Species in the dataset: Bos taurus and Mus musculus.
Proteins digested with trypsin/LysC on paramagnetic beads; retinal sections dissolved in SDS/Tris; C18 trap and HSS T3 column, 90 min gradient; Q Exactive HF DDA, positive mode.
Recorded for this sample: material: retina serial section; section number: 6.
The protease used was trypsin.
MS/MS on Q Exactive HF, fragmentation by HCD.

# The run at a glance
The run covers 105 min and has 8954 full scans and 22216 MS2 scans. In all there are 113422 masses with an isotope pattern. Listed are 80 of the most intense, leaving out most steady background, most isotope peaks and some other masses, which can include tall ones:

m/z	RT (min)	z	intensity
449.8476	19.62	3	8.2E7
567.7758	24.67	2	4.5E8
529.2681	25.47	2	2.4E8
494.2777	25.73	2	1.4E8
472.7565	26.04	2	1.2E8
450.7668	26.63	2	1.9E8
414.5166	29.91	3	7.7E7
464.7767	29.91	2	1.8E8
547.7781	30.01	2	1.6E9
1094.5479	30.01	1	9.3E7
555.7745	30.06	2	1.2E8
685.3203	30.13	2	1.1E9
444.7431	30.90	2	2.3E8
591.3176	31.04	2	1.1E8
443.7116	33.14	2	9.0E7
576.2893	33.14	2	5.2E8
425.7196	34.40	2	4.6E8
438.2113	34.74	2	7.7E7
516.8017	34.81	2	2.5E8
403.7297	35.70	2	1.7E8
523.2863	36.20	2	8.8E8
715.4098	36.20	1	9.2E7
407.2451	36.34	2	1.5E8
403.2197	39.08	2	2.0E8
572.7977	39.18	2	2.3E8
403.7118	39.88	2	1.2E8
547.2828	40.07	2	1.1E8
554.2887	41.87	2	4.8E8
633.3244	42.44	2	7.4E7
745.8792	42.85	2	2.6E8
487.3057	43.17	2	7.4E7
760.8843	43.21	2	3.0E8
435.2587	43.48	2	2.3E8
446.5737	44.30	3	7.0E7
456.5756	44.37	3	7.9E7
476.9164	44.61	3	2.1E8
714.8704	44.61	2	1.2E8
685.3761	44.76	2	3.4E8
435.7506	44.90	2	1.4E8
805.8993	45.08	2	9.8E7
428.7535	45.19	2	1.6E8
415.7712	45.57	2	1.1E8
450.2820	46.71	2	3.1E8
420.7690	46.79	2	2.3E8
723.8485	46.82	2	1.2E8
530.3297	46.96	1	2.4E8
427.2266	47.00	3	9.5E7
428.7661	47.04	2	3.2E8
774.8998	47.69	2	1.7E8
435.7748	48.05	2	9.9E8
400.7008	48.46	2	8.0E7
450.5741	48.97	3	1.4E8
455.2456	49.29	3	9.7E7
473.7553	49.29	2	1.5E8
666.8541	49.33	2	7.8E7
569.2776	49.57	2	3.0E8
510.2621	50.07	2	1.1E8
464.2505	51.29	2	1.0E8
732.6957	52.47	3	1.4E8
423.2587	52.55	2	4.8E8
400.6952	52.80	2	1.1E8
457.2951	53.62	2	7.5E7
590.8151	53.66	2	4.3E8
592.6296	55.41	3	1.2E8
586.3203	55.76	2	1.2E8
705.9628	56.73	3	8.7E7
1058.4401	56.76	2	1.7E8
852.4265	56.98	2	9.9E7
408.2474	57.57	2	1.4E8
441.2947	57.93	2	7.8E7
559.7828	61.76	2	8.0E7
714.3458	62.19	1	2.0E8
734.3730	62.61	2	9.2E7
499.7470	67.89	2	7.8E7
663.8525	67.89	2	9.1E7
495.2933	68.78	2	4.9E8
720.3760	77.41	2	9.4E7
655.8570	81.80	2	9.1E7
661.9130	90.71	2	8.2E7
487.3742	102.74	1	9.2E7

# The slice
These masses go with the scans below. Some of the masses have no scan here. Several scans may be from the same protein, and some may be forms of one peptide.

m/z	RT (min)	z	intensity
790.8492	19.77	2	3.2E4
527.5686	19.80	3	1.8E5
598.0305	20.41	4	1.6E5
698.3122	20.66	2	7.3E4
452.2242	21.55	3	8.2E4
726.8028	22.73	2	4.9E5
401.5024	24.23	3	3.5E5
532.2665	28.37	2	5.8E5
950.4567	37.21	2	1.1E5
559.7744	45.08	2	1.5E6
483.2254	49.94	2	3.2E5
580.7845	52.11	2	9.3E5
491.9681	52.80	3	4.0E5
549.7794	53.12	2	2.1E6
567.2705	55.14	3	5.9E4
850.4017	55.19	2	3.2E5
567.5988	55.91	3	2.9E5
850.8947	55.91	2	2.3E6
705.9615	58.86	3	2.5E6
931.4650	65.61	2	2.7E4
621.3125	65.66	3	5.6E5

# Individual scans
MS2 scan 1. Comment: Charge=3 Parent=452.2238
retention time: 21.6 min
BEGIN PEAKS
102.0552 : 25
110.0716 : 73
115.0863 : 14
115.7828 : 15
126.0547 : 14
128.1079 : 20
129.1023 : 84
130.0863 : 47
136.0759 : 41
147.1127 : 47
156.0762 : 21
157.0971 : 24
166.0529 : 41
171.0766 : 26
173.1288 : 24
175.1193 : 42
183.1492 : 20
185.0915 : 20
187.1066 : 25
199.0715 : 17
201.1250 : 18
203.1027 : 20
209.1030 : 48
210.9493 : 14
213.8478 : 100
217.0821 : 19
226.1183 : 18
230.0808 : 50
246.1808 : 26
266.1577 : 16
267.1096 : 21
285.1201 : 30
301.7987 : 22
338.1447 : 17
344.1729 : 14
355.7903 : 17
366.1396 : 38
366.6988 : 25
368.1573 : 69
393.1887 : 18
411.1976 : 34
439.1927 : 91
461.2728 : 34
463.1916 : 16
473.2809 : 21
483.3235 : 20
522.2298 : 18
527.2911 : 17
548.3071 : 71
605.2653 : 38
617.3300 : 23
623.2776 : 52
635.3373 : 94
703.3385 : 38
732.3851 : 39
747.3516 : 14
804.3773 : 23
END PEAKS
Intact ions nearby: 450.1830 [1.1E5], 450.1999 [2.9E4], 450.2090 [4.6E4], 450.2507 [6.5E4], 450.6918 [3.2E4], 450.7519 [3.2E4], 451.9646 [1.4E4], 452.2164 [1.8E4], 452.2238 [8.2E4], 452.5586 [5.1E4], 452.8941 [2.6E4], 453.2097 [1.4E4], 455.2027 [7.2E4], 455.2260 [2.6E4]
Proposed sequence: TEHAPSPSSGGTVK
Probability: 0.99
From: Cyclin-dependent kinase 13 (Cdk13, Q69ZA1)
Peak identities: 635.3373 [y7] | 439.1927 [b4] | 129.1023 [y1-H2O] | 110.0716 [H immonium] | 548.3071 [y6] | 368.1573 [b3] | 623.2776 [b6] | 147.1127 [y1] | 130.0863 [y1-NH3] | 732.3851 [y8] | 605.2653 [b6-H2O] | 461.2728 [y5] | 411.1976 [a4] | 246.1808 [y2] | 102.0552 [E immonium] | 366.6988 [y8(2+)] | 617.3300 [y7-H2O] | 203.1027 [a2] | 393.1887 [HAPS internal] | 338.1447 [EHA internal]

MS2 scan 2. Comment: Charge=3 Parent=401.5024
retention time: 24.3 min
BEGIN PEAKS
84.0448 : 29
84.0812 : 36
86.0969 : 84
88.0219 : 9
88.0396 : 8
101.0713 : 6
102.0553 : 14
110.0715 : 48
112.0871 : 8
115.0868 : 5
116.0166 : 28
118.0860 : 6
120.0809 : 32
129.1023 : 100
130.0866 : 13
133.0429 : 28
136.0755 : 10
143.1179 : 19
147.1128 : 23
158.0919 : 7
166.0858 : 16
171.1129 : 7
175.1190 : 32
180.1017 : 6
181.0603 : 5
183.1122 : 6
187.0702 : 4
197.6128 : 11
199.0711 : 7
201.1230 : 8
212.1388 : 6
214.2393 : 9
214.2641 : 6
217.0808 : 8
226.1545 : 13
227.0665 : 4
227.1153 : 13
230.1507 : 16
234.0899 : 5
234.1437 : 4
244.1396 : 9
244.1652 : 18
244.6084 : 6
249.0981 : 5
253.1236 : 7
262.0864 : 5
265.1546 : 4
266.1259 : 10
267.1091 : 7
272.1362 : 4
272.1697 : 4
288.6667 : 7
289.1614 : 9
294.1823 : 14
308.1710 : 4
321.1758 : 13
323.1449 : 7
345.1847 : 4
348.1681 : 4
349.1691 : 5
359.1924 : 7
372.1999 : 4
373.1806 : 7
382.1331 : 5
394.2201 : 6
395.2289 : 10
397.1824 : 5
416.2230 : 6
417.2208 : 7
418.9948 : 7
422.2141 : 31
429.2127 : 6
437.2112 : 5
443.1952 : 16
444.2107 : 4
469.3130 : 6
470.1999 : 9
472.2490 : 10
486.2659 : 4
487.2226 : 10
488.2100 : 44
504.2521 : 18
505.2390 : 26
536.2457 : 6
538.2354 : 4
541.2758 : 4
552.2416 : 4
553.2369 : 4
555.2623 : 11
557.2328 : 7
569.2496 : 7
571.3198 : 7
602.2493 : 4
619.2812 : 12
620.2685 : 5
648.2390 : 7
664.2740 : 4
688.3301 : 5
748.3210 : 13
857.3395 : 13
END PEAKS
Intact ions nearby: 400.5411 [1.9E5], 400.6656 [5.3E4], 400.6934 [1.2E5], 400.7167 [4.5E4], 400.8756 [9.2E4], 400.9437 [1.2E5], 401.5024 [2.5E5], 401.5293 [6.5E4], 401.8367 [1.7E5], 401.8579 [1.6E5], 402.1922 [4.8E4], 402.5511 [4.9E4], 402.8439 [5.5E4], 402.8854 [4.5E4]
Proposed sequence: SREDC(+57.02)C(+57.02)TKF
Probability: 0.99
From: Isoform 2 of Neuronal membrane glycoprotein M6-b (Gpm6b, P35803-2) (or a close relative)
Peak identities: 488.2100 [b4] | 84.0812 [K-NH3 immonium] | 120.0809 [F immonium] | 84.0448 [E-H2O immonium] | 133.0429 [C(cam) immonium] | 166.0858 [y1] | 102.0553 [E immonium] | 294.1823 [y2] | 227.1153 [b2-NH3] | 555.2623 [y4] | 395.2289 [y3] | 244.1396 [b2] | 470.1999 [b4-H2O] | 88.0396 [D immonium] | 112.0871 [R-NH3 immonium] | 373.1806 [b3] | 648.2390 [b5] | 244.6084 [b4(2+)] | 345.1847 [a3] | 538.2354 [y4-NH3]

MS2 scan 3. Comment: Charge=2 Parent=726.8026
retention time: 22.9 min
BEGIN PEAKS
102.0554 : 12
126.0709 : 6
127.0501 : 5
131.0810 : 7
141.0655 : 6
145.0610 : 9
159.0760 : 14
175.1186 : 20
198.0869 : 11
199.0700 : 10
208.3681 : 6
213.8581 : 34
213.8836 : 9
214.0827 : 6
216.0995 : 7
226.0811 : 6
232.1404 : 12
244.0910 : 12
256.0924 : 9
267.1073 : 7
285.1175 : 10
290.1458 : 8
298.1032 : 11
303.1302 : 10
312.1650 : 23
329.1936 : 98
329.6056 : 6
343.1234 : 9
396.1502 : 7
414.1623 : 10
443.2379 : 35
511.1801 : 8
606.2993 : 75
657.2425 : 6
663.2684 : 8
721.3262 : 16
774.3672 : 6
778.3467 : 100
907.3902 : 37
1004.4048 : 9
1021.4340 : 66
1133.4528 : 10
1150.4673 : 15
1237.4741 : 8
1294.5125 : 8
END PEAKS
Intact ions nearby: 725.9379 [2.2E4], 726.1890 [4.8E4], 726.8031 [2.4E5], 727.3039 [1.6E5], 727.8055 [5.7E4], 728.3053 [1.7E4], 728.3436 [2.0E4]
Proposed sequence: ASGSENEGDYNPGR
Probability: 0.99
From: DNA topoisomerase 2-beta (Top2b, Q64511)
Peak identities: 778.3467 [y7] | 329.1936 [y3] | 606.2993 [y5] | 1021.4340 [y9] | 907.3902 [y8] | 443.2379 [y4] | 312.1650 [y3-NH3] | 175.1186 [y1] | 721.3262 [y6] | 1150.4673 [y10] | 159.0760 [b2] | 102.0554 [E immonium] | 232.1404 [y2] | 244.0910 [EN internal] | 198.0869 [b3-H2O] | 1133.4528 [y10-NH3] | 285.1175 [b4-H2O] | 303.1302 [b4] | 414.1623 [b5-H2O] | 145.0610 [SG internal] | 1004.4048 [y9-NH3] | 216.0995 [b3] | 131.0810 [a2] | 657.2425 [b7-H2O] | 141.0655 [b2-H2O] | 226.0811 [EN-H2O internal] | 127.0501 [SG-H2O internal]

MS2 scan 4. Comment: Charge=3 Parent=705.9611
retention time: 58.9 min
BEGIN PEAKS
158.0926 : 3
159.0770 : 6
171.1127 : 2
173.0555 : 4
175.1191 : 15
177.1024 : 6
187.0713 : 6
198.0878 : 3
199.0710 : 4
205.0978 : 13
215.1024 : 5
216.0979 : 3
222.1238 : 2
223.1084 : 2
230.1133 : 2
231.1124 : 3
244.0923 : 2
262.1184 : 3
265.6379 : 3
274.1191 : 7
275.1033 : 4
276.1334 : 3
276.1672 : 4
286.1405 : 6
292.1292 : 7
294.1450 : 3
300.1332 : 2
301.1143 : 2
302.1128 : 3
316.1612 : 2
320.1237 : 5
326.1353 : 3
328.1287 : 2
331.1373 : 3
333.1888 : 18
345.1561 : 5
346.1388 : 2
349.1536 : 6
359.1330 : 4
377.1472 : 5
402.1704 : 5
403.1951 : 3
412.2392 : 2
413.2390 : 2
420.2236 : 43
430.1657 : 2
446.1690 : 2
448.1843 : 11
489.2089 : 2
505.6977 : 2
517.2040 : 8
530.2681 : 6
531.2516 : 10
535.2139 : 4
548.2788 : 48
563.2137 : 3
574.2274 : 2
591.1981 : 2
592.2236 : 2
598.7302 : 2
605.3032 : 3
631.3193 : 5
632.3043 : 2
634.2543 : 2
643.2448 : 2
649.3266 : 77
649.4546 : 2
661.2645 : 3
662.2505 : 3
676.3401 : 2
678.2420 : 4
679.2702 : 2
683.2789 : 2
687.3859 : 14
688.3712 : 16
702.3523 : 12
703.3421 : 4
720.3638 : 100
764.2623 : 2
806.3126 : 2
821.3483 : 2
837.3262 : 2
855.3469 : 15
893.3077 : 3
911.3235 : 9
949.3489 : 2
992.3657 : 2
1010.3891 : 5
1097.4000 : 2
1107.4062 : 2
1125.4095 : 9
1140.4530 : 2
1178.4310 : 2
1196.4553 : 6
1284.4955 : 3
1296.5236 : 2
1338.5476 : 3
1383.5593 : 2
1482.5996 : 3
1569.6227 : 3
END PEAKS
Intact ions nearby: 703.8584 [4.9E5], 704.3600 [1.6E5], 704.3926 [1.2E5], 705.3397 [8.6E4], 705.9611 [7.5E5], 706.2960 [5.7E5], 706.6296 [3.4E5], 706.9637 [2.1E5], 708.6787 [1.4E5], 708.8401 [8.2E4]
Proposed sequence: unknown

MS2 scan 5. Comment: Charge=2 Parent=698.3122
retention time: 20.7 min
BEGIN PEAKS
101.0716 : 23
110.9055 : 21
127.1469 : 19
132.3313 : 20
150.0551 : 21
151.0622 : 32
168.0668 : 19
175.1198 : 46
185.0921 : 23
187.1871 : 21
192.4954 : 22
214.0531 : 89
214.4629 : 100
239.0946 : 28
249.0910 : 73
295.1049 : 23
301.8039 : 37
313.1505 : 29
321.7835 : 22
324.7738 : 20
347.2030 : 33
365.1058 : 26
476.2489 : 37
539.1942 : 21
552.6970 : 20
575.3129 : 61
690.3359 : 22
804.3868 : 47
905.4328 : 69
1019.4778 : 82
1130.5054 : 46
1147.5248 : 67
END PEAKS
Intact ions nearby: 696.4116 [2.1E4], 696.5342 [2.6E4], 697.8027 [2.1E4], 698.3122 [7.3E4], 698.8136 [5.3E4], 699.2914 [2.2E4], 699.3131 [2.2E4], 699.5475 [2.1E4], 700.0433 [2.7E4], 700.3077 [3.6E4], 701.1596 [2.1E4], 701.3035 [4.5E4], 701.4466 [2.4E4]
Proposed sequence: TM(+15.99)QNTNDVETAR
Probability: 0.99
From: Catenin beta-1 (Ctnnb1, Q02248)
Peak identities: 1019.4778 [y9] | 249.0910 [b2] | 905.4328 [y8] | 1147.5248 [y10] | 575.3129 [y5] | 804.3868 [y7] | 175.1198 [y1] | 1130.5054 [y10-NH3] | 476.2489 [y4] | 347.2030 [y3] | 313.1505 [b3-CH4SO] | 101.0716 [Q immonium] | 185.0921 [b2-CH4SO] | 690.3359 [y6]

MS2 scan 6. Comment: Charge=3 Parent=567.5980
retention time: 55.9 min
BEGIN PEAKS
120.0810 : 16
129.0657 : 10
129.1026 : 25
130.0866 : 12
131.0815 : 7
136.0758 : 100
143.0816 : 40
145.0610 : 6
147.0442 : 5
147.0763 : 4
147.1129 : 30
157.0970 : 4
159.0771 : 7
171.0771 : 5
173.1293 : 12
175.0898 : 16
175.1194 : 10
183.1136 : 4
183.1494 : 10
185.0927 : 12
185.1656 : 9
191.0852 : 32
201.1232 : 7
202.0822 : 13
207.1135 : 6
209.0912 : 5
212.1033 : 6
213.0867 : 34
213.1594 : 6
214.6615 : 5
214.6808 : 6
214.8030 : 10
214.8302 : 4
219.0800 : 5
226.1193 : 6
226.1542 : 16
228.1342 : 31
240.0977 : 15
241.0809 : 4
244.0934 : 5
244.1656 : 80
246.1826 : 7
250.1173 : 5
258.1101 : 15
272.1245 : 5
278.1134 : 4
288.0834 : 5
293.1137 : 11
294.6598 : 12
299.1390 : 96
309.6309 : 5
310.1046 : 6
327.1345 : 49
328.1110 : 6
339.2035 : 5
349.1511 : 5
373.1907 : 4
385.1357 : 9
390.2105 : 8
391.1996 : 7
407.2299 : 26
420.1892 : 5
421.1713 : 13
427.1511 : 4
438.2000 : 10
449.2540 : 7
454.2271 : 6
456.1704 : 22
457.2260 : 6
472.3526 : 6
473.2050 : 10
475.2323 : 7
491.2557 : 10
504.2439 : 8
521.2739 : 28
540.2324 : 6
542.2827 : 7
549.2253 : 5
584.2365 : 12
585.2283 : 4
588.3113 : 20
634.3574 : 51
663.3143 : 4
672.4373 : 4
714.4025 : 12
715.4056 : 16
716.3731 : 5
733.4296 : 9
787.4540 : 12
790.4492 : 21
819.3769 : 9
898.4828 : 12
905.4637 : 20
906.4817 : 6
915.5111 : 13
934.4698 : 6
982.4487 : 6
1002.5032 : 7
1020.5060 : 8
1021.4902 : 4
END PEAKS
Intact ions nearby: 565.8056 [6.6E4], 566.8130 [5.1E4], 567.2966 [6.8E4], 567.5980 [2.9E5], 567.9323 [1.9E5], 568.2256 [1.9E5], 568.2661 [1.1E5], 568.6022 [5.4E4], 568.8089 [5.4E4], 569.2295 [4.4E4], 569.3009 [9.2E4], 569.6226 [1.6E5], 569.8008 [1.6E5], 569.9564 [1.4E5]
Proposed sequence: YYEQPDN(+0.98)GVLNYPK
Probability: 0.98
From: Sodium/potassium-transporting ATPase subunit beta-2 (Atp1b2, P14231)
Peak identities: 136.0758 [Y immonium] | 299.1390 [a2] | 244.1656 [y2] | 634.3574 [y5] | 327.1345 [b2] | 213.0867 [PD internal] | 228.1342 [LN internal] | 147.1129 [y1] | 521.2739 [y4] | 407.2299 [y3] | 129.1026 [y1-H2O] | 456.1704 [QPDN(+0.98) internal] | 790.4492 [y7] | 905.4637 [y8] | 226.1542 [y2-H2O] | 258.1101 [EQ internal] | 240.0977 [EQ-H2O internal] | 421.1713 [YEQ internal] | 185.0927 [PD-CO internal] | 584.2365 [b4] | 130.0866 [y1-NH3] | 293.1137 [YE internal] | 385.1357 [PDN(+0.98)G internal] | 733.4296 [y6] | 185.1656 [VL-CO internal] | 1020.5060 [y9] | 504.2439 [y4-NH3] | 391.1996 [LNY internal] | 1002.5032 [y9-H2O] | 226.1193 [QP internal] | 213.1594 [VL internal] | 288.0834 [DN(+0.98)G internal] | 250.1173 [NY-CO internal] | 272.1245 [N(+0.98)GV internal] | 278.1134 [NY internal] | 157.0970 [GV internal]

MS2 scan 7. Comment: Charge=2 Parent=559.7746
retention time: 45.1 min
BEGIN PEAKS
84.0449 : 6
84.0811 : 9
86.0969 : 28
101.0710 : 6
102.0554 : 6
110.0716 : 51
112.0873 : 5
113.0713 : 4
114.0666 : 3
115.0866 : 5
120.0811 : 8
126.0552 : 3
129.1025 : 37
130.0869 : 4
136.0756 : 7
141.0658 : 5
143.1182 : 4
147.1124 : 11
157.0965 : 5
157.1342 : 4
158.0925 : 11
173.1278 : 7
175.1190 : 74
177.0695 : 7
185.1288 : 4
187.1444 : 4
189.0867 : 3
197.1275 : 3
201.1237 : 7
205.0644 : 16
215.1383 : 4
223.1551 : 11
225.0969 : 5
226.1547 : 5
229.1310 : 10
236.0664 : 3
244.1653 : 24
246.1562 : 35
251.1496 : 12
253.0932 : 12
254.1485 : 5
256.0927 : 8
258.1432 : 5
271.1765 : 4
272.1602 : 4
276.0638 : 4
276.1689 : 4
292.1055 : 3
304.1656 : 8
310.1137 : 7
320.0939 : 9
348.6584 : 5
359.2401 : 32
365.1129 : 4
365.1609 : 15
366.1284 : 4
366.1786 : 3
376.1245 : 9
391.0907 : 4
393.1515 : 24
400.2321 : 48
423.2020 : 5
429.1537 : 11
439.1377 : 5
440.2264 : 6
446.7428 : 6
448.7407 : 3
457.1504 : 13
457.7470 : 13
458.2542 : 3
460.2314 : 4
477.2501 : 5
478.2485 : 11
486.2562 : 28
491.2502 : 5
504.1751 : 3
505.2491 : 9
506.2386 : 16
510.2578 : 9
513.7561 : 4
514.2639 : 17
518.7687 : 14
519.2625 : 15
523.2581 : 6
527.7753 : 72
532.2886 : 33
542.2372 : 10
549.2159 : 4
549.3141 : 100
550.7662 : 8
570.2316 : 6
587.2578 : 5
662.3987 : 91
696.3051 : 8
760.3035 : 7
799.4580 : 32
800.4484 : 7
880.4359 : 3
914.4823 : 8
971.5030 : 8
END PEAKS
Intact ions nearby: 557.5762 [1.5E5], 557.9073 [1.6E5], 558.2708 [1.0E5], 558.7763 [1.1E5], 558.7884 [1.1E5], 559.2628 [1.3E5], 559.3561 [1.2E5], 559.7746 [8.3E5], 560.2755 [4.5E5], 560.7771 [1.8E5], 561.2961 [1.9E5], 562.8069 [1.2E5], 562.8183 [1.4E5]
Proposed sequence: M(+15.99)GDHLW(+3.99)IAR
Probability: 0.90
From: Glutamine synthetase (Glul, P15105)
Peak identities: 549.3141 [y4] | 662.3987 [y5] | 175.1190 [y1] | 527.7753 [precursor-CH4SO(2+)] | 110.0716 [H immonium] | 400.2321 [y6(2+)] | 246.1562 [y2] | 532.2886 [y4-NH3] | 799.4580 [y6] | 359.2401 [y3] | 486.2562 [y8(2+)] | 86.0969 [L/I immonium] | 393.1515 [b4-CH4SO] | 506.2386 [b5-CH4SO] | 205.0644 [b2] | 457.7470 [y7(2+)] | 457.1504 [b4] | 253.0932 [DH internal] | 251.1496 [HL internal] | 158.0925 [y1-NH3] | 429.1537 [a4] | 223.1551 [HL-CO internal] | 542.2372 [a5] | 229.1310 [y2-NH3] | 320.0939 [b3] | 914.4823 [y7] | 550.7662 [precursor-H2O(2+)] | 256.0927 [b3-CH4SO] | 304.1656 [LW(+3.99) internal] | 696.3051 [b6-CH4SO] | 971.5030 [y8] | 177.0695 [a2] | 310.1137 [GDH internal] | 760.3035 [b6] | 570.2316 [b5] | 141.0658 [b2-CH4SO] | 112.0873 [R-NH3 immonium] | 225.0969 [DH-CO internal] | 439.1377 [b4-H2O] | 477.2501 [y8-H2O(2+)] | 423.2020 [GDHL internal] | 276.1689 [LW(+3.99)-CO internal] | 185.1288 [IA internal] | 157.1342 [IA-CO internal] | 366.1786 [DHL internal] | 448.7407 [y7-H2O(2+)] | 880.4359 [b8-CH4SO]

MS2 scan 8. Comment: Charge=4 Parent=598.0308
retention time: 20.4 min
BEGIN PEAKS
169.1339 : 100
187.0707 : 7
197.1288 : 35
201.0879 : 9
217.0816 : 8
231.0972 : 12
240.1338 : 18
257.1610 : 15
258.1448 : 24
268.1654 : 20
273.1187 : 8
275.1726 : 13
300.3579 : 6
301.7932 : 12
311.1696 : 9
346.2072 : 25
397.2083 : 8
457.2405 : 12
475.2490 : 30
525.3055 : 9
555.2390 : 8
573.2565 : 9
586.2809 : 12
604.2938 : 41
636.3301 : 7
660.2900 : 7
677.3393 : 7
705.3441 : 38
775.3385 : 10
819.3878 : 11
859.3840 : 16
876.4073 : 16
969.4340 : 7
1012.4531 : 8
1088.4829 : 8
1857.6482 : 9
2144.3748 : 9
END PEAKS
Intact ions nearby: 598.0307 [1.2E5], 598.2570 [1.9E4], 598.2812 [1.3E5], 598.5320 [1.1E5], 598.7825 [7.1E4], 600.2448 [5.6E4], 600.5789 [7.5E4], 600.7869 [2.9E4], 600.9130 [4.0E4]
Proposed sequence: not identified

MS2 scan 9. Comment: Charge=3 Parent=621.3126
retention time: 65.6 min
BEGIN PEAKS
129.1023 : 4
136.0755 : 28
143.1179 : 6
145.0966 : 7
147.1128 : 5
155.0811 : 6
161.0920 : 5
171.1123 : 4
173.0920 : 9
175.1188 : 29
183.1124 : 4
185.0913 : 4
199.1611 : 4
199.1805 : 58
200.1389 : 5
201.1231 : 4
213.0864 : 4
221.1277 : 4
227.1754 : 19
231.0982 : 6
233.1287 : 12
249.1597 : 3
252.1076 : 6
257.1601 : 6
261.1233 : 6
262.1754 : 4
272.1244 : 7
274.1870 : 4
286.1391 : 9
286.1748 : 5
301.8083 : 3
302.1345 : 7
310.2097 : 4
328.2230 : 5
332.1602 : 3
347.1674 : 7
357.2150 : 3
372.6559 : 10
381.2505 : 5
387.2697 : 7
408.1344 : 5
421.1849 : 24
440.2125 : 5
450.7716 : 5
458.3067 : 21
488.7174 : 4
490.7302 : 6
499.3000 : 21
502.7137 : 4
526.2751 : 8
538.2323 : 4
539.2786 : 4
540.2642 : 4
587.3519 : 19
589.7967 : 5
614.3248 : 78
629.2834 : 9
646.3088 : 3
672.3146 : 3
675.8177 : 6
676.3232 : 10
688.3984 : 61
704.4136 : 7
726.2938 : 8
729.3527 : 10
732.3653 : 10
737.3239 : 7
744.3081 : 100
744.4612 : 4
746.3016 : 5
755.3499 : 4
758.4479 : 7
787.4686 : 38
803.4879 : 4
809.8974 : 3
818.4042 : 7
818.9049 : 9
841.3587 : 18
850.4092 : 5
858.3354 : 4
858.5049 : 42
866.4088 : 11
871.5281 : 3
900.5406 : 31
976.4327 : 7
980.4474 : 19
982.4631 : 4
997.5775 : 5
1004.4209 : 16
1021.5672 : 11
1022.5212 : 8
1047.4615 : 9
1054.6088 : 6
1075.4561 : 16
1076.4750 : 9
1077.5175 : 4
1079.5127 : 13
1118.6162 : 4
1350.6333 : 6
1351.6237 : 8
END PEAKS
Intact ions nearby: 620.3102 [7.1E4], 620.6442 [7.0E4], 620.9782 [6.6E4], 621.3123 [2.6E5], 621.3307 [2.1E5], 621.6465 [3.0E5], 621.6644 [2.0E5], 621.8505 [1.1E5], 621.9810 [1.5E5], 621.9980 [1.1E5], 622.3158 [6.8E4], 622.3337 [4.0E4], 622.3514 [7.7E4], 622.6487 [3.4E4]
Proposed sequence: RPSANCDPYAVTEAIVR
Probability: 0.99
From: Glutamine synthetase (Glul, P15105)
Peak identities: 744.3081 [b7] | 688.3984 [y6] | 858.5049 [y8] | 787.4686 [y7] | 175.1188 [y1] | 136.0755 [Y immonium] | 421.1849 [b8(2+)] | 458.3067 [y4] | 587.3519 [y5] | 841.3587 [b8] | 1004.4209 [b9] | 1075.4561 [b10] | 233.1287 [PY-CO internal] | 1021.5672 [y9] | 372.6559 [b7(2+)] | 1047.4615 [a10] | 629.2834 [b6] | 726.2938 [b7-H2O] | 526.2751 [b5] | 387.2697 [y3] | 302.1345 [TEA internal] | 976.4327 [a9] | 257.1601 [y2-NH3] | 143.1179 [AV-CO internal] | 231.0982 [TE internal] | 261.1233 [PY internal] | 183.1124 [VT-H2O internal] | 1118.6162 [y10] | 201.1231 [VT internal] | 274.1870 [y2] | 185.0913 [PS internal] | 538.2323 [b10(2+)] | 213.0864 [DP internal] | 502.7137 [b9(2+)] | 171.1123 [AV internal] | 332.1602 [PYA internal]

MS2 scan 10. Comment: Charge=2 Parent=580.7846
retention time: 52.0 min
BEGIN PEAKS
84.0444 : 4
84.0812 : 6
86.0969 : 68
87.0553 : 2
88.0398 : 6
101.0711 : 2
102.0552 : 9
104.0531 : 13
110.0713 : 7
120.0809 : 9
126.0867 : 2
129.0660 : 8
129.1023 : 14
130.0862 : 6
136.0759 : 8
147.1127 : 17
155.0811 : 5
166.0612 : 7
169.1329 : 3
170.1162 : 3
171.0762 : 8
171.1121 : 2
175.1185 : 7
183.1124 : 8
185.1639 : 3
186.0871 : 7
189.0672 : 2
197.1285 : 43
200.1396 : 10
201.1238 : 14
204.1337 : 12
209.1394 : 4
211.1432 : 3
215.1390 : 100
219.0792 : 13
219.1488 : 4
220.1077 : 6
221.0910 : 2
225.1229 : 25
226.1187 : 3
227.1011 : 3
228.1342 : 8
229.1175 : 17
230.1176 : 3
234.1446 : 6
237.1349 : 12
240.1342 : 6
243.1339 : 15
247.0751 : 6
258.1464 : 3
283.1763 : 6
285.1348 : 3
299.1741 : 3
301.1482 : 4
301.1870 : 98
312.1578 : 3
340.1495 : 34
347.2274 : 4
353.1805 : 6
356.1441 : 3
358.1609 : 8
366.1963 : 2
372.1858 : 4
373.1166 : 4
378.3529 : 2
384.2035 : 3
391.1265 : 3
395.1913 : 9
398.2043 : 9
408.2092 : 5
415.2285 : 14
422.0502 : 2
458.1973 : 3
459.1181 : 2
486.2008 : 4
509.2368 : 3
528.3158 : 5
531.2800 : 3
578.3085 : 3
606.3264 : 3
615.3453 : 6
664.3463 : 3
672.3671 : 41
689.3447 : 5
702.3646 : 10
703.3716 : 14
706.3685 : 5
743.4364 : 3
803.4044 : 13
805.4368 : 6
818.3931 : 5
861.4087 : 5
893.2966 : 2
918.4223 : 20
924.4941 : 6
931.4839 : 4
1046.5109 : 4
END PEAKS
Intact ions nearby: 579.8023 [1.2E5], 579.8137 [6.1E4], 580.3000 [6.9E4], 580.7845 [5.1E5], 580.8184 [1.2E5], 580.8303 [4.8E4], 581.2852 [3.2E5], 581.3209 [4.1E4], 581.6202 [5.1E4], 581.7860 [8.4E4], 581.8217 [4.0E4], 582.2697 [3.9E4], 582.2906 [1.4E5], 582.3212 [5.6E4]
Proposed sequence: EIDMGSLNPGK
Probability: 0.99
From: Hexokinase-2 (Hk2, O08528)
Peak identities: 215.1390 [a2] | 301.1870 [y3] | 86.0969 [L/I immonium] | 672.3671 [y7] | 340.1495 [b3-H2O] | 225.1229 [b2-H2O] | 147.1127 [y1] | 229.1175 [ID internal] | 243.1339 [b2] | 129.1023 [y1-H2O] | 415.2285 [y4] | 201.1238 [SL internal] | 803.4044 [y8] | 104.0531 [M immonium] | 219.0792 [DM-CO internal] | 204.1337 [y2] | 200.1396 [LN-CO internal] | 102.0552 [a1] | 398.2043 [y4-NH3] | 183.1124 [SL-H2O internal] | 358.1609 [b3] | 228.1342 [LN internal] | 88.0398 [D immonium] | 283.1763 [y3-H2O] | 615.3453 [y6] | 84.0812 [K-NH3 immonium] | 130.0862 [y1-NH3] | 247.0751 [DM internal] | 240.1342 [GSL-H2O internal] | 528.3158 [y5] | 155.0811 [PG internal] | 84.0444 [E-H2O immonium] | 372.1858 [GSLN internal] | 391.1265 [DMGS internal] | 258.1464 [GSL internal] | 299.1741 [y6-H2O(2+)] | 189.0672 [MG internal] | 87.0553 [N immonium]

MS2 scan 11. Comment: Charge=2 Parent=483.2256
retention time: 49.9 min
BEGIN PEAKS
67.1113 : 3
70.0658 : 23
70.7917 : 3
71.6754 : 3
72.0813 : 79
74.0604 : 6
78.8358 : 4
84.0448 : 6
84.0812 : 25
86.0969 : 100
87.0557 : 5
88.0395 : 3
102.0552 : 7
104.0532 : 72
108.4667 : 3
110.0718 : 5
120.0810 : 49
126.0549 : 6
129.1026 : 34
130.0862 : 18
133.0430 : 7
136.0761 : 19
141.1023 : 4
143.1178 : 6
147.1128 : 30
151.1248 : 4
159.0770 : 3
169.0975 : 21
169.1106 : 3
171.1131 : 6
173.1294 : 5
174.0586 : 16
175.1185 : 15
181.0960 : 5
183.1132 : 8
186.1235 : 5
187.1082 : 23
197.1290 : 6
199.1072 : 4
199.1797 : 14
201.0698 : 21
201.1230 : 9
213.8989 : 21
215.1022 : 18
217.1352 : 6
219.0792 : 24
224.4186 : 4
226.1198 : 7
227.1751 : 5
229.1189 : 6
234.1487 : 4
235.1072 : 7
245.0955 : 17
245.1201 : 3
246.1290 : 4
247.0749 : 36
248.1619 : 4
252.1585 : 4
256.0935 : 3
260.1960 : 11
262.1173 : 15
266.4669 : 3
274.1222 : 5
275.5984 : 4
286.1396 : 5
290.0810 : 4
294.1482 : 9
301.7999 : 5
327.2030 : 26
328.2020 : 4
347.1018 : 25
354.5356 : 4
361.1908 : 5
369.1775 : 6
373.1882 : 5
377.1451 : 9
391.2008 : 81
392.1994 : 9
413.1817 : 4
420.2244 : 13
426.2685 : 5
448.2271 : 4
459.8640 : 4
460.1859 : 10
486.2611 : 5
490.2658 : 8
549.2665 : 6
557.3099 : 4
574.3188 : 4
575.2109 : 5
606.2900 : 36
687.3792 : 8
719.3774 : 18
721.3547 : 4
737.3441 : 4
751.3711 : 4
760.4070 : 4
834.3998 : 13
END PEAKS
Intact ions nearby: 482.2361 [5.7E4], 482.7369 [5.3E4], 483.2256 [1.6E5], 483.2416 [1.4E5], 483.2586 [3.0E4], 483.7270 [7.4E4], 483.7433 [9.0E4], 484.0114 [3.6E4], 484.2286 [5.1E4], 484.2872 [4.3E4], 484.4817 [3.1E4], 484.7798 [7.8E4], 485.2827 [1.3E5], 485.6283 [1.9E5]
Proposed sequence: MDLGEC(+57.02)LK
Probability: 0.99
From: Putative RNA-binding protein Luc7-like 2 (Luc7l2, Q7TNC4)
Peak identities: 86.0969 [L/I immonium] | 104.0532 [M immonium] | 247.0749 [b2] | 606.2900 [y5] | 129.1026 [y1-H2O] | 147.1128 [y1] | 347.1018 [GEC(+57.02) internal] | 84.0812 [K-NH3 immonium] | 219.0792 [a2] | 719.3774 [y6] | 130.0862 [y1-NH3] | 420.2244 [y3] | 834.3998 [y7] | 260.1960 [y2] | 460.1859 [LGEC(+57.02) internal] | 133.0430 [C(cam) immonium] | 102.0552 [E immonium] | 549.2665 [y4] | 84.0448 [E-H2O immonium] | 286.1396 [DLG internal] | 88.0395 [D immonium]

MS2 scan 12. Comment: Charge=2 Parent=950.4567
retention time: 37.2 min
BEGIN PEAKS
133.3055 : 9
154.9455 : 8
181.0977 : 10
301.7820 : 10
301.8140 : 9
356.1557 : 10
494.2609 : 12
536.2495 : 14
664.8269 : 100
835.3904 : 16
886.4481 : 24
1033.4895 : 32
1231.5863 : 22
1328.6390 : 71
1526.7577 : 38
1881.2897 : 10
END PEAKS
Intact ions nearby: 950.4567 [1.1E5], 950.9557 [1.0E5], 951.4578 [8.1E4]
Proposed sequence: GGASTPTPPTPTPSSNSTSR
Probability: 0.90
From: Nucleolar protein 4-like (Nol4l, Q6DIB4)
Peak identities: 664.8269 [y13(2+)] | 1328.6390 [y13] | 1526.7577 [y15] | 1033.4895 [y10] | 1231.5863 [y12] | 835.3904 [y8] | 494.2609 [PTPPT internal] | 356.1557 [b5-H2O]

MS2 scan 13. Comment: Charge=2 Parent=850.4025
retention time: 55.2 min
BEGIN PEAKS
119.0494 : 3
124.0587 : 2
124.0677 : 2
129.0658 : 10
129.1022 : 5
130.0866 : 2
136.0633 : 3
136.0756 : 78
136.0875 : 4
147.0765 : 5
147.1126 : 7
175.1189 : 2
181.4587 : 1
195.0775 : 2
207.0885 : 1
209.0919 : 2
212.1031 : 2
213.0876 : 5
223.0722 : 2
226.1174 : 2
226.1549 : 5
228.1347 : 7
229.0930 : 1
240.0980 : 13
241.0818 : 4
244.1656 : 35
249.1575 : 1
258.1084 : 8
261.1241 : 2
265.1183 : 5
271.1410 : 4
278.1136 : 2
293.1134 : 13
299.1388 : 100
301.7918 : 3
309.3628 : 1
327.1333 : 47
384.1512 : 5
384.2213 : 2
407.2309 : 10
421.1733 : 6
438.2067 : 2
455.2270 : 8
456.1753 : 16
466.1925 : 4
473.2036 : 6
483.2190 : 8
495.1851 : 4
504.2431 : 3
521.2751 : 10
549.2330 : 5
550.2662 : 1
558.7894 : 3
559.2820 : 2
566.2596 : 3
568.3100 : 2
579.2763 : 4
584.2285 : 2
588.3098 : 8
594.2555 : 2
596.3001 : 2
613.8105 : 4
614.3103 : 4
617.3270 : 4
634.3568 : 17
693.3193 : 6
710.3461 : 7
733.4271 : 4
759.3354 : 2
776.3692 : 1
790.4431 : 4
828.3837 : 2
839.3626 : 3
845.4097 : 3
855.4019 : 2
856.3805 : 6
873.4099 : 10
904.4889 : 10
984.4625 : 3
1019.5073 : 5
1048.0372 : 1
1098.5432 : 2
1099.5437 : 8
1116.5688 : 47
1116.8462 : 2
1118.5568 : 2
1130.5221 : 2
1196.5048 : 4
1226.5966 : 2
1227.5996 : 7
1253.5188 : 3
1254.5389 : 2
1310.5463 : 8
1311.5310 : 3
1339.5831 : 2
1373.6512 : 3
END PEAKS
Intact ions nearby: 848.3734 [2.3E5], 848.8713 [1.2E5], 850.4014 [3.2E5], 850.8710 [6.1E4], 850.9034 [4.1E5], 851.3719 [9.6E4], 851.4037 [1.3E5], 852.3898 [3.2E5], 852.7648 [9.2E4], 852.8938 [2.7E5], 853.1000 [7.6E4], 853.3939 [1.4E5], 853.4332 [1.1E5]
Relative to scan 6, the neutral mass is about 0.98 Da lighter. The peaks in common include that scan's b4, y1, y2, y3, y4, y5, y6 and y7. Moved by the same mass: that scan's y8 to 904.4889, y9 to 1019.5073.
Proposed sequence: YYEQPDNGVLNYPK
Probability: 0.99
From: Sodium/potassium-transporting ATPase subunit beta-2 (Atp1b2, P14231)
Peak identities: 299.1388 [a2] | 136.0756 [Y immonium] | 1116.5688 [y10] | 327.1333 [b2] | 244.1656 [y2] | 634.3568 [y5] | 456.1753 [b3] | 240.0980 [EQ-H2O internal] | 293.1134 [YE internal] | 904.4889 [y8] | 407.2309 [y3] | 521.2751 [y4] | 258.1084 [EQ internal] | 1099.5437 [y10-NH3] | 483.2190 [PDNGV internal] | 1227.5996 [y11-NH3] | 147.1126 [y1] | 228.1347 [LN internal] | 421.1733 [YEQ internal] | 265.1183 [YE-CO internal] | 129.1022 [y1-H2O] | 1019.5073 [y9] | 226.1549 [y2-H2O] | 384.1512 [PDNG internal] | 213.0876 [PD internal] | 790.4431 [y7] | 617.3270 [y5-NH3] | 614.3103 [y11-NH3(2+)] | 271.1410 [NGV internal] | 733.4271 [y6] | 613.8105 [y11-H2O(2+)] | 504.2431 [y4-NH3] | 1373.6512 [y12] | 558.7894 [y10(2+)] | 261.1241 [YP internal] | 596.3001 [PDNGVL internal] | 1098.5432 [y10-H2O] | 584.2285 [b4] | 1226.5966 [y11-H2O] | 226.1174 [QP internal] | 278.1136 [NY internal] | 384.2213 [NGVL internal] | 130.0866 [y1-NH3] | 550.2662 [y10-NH3(2+)]

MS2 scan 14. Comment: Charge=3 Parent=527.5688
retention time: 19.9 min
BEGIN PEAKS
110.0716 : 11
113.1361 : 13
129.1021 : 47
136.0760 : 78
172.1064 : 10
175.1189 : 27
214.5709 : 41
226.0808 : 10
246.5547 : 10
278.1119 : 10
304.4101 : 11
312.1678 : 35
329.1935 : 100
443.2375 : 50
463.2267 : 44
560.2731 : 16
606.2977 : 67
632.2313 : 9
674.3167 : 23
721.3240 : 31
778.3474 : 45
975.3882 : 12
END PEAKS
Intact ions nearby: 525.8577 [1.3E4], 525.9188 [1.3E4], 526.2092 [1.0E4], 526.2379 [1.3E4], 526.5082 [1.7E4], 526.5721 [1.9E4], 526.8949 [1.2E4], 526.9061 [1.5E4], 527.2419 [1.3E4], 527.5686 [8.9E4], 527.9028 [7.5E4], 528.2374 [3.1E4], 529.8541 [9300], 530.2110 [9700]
Relative to scan 3, the neutral mass is about 128.09 Da heavier. The peaks in common include that scan's y1, y3, y4, y5, y6 and y7.
Proposed sequence: KASGSENEGDYNPGR
Probability: 0.99
From: DNA topoisomerase 2-beta (Top2b, Q64511)
Peak identities: 329.1935 [y3] | 136.0760 [Y immonium] | 606.2977 [y5] | 443.2375 [y4] | 778.3474 [y7] | 312.1678 [y3-NH3] | 721.3240 [y6] | 175.1189 [y1] | 674.3167 [b7] | 560.2731 [b6] | 975.3882 [b10] | 278.1119 [YN internal]

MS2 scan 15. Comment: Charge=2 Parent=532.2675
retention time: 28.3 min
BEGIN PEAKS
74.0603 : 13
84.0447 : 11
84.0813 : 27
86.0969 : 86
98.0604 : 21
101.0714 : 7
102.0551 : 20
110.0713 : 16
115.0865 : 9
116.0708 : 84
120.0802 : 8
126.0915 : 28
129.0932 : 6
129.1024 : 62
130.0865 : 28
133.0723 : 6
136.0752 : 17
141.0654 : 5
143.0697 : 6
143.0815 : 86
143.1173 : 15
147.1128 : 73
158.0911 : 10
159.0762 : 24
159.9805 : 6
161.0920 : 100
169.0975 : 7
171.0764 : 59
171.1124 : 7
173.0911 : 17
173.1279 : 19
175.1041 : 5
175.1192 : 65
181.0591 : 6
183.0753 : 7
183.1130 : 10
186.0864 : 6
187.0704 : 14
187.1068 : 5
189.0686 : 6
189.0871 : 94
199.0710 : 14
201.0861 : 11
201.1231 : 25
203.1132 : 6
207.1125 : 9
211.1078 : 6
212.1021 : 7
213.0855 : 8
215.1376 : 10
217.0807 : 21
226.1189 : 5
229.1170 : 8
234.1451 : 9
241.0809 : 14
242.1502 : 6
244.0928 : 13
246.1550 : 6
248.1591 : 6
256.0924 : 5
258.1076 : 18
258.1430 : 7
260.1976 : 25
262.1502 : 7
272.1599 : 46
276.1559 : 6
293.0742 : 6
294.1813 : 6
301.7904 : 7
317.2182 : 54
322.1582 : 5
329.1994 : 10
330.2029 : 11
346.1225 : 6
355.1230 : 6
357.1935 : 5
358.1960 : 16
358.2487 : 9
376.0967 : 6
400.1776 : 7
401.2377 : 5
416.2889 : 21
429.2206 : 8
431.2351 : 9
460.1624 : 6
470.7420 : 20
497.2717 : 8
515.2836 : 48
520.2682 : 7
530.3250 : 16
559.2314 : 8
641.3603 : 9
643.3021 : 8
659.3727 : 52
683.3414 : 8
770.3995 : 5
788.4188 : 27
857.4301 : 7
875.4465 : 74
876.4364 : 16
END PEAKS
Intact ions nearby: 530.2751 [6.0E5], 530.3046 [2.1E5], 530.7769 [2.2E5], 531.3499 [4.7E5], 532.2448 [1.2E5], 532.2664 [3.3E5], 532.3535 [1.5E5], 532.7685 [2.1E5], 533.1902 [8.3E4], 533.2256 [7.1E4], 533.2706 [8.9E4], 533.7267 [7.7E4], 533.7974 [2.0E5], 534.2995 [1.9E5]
Proposed sequence: STSEENVGIK
Probability: 0.99
From: Glomulin (Glmn, Q8BZM1)
Peak identities: 161.0920 [a2] | 189.0871 [b2] | 86.0969 [L/I immonium] | 875.4465 [y8] | 147.1128 [y1] | 129.1024 [y1-H2O] | 171.0764 [b2-H2O] | 317.2182 [y3] | 659.3727 [y6] | 130.0865 [y1-NH3] | 84.0813 [K-NH3 immonium] | 788.4188 [y7] | 260.1976 [y2] | 416.2889 [y4] | 102.0551 [E immonium] | 258.1076 [b3-H2O] | 530.3250 [y5] | 74.0603 [T immonium] | 84.0447 [E-H2O immonium] | 641.3603 [y6-H2O] | 429.2206 [y8-H2O(2+)] | 857.4301 [y8-H2O] | 346.1225 [SEE internal] | 770.3995 [y7-H2O]

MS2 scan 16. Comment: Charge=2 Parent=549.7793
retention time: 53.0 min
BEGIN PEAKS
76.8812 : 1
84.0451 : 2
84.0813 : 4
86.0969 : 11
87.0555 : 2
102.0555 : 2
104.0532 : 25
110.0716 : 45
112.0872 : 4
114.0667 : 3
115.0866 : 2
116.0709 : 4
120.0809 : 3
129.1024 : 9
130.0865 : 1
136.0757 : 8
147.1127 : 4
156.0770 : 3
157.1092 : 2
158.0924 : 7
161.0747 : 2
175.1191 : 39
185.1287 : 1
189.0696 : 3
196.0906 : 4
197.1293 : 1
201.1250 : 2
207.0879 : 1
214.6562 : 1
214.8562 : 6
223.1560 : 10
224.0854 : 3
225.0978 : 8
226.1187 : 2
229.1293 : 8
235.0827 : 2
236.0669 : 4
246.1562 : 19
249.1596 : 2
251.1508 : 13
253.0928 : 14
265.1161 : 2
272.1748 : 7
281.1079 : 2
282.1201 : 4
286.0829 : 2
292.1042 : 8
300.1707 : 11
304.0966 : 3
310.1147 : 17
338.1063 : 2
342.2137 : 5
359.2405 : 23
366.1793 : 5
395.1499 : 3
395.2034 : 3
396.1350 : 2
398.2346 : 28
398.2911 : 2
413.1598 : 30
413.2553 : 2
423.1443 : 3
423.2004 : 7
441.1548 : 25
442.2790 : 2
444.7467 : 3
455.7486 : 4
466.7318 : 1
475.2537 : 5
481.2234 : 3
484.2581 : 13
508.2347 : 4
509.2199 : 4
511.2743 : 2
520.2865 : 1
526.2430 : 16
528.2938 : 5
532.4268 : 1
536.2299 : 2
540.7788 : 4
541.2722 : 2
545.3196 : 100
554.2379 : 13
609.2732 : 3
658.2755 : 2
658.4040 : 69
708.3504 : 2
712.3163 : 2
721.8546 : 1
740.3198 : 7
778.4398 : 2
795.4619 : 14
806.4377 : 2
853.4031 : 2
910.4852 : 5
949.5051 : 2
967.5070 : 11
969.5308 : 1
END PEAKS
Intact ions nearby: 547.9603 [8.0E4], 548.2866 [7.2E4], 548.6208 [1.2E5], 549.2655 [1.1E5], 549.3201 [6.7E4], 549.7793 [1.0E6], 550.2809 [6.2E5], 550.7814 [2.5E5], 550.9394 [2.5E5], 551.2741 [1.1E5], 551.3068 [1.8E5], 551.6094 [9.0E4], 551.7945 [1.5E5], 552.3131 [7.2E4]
Relative to scan 7, the neutral mass is about 19.99 Da lighter. Recurring here: scan 7's y1, y2 and y3. Moved by the same mass: scan 7's b6 to 740.3198.
Proposed sequence: MGDHLWIAR
Probability: 0.99
From: Glutamine synthetase (Glul, P15105)
Peak identities: 545.3196 [y4] | 658.4040 [y5] | 110.0716 [H immonium] | 175.1191 [y1] | 413.1598 [a4] | 398.2346 [y6(2+)] | 104.0532 [M immonium] | 441.1548 [b4] | 359.2405 [y3] | 246.1562 [y2] | 310.1147 [GDH internal] | 526.2430 [a5] | 795.4619 [y6] | 253.0928 [DH internal] | 484.2581 [y8(2+)] | 251.1508 [HL internal] | 554.2379 [b5] | 86.0969 [L/I immonium] | 967.5070 [y8] | 300.1707 [LW internal] | 223.1560 [HL-CO internal] | 229.1293 [y2-NH3] | 225.0978 [DH-CO internal] | 740.3198 [b6] | 158.0924 [y1-NH3] | 423.2004 [GDHL internal] | 272.1748 [LW-CO internal] | 528.2938 [y4-NH3] | 342.2137 [y3-NH3] | 366.1793 [DHL internal] | 475.2537 [y8-H2O(2+)] | 910.4852 [y7] | 455.7486 [y7(2+)] | 112.0872 [R-NH3 immonium] | 540.7788 [precursor-H2O(2+)] | 189.0696 [b2] | 304.0966 [b3] | 423.1443 [b4-H2O] | 853.4031 [b7] | 161.0747 [a2] | 157.1092 [y1-H2O] | 413.2553 [LWI internal] | 778.4398 [y6-NH3] | 536.2299 [b5-H2O] | 286.0829 [b3-H2O] | 949.5051 [y8-H2O] | 185.1287 [IA internal]

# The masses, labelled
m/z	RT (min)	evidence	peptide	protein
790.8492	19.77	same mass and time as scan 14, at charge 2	KASGSENEGDYNPGR	Top2b
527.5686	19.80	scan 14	KASGSENEGDYNPGR	Top2b
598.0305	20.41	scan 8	unknown	-
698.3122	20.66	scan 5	TM(+15.99)QNTNDVETAR	Ctnnb1
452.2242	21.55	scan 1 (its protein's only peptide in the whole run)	TEHAPSPSSGGTVK	Cdk13 (rests on one peptide)
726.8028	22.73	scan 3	ASGSENEGDYNPGR	Top2b
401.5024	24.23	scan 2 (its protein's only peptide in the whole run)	SREDC(+57.02)C(+57.02)TKF	Gpm6b (or a close relative) (rests on one peptide)
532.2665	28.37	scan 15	STSEENVGIK	Glmn
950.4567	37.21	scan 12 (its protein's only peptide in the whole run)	GGASTPTPPTPTPSSNSTSR	Nol4l (rests on one peptide)
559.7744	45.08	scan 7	M(+15.99)GDHLW(+3.99)IAR	Glul
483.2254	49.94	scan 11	MDLGEC(+57.02)LK	Luc7l2
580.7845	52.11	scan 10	EIDMGSLNPGK	Hk2
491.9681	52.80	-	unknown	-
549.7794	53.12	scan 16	MGDHLWIAR	Glul
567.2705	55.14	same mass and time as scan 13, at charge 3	YYEQPDNGVLNYPK	Atp1b2
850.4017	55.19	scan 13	YYEQPDNGVLNYPK	Atp1b2
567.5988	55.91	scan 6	YYEQPDN(+0.98)GVLNYPK	Atp1b2
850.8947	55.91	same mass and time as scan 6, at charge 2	YYEQPDN(+0.98)GVLNYPK	Atp1b2
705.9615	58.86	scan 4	unknown	-
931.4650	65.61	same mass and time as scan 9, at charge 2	RPSANCDPYAVTEAIVR	Glul
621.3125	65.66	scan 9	RPSANCDPYAVTEAIVR	Glul

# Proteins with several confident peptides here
- Scans 3 and 14: 2 peptides of DNA topoisomerase 2-beta (Top2b, Q64511). These scans cover residues 1535-1549 of its 1612 residues.
- Scans 7, 9 and 16: 2 peptides of Glutamine synthetase (Glul, P15105). These scans cover residues 214-222 and 341-357 of its 373 residues.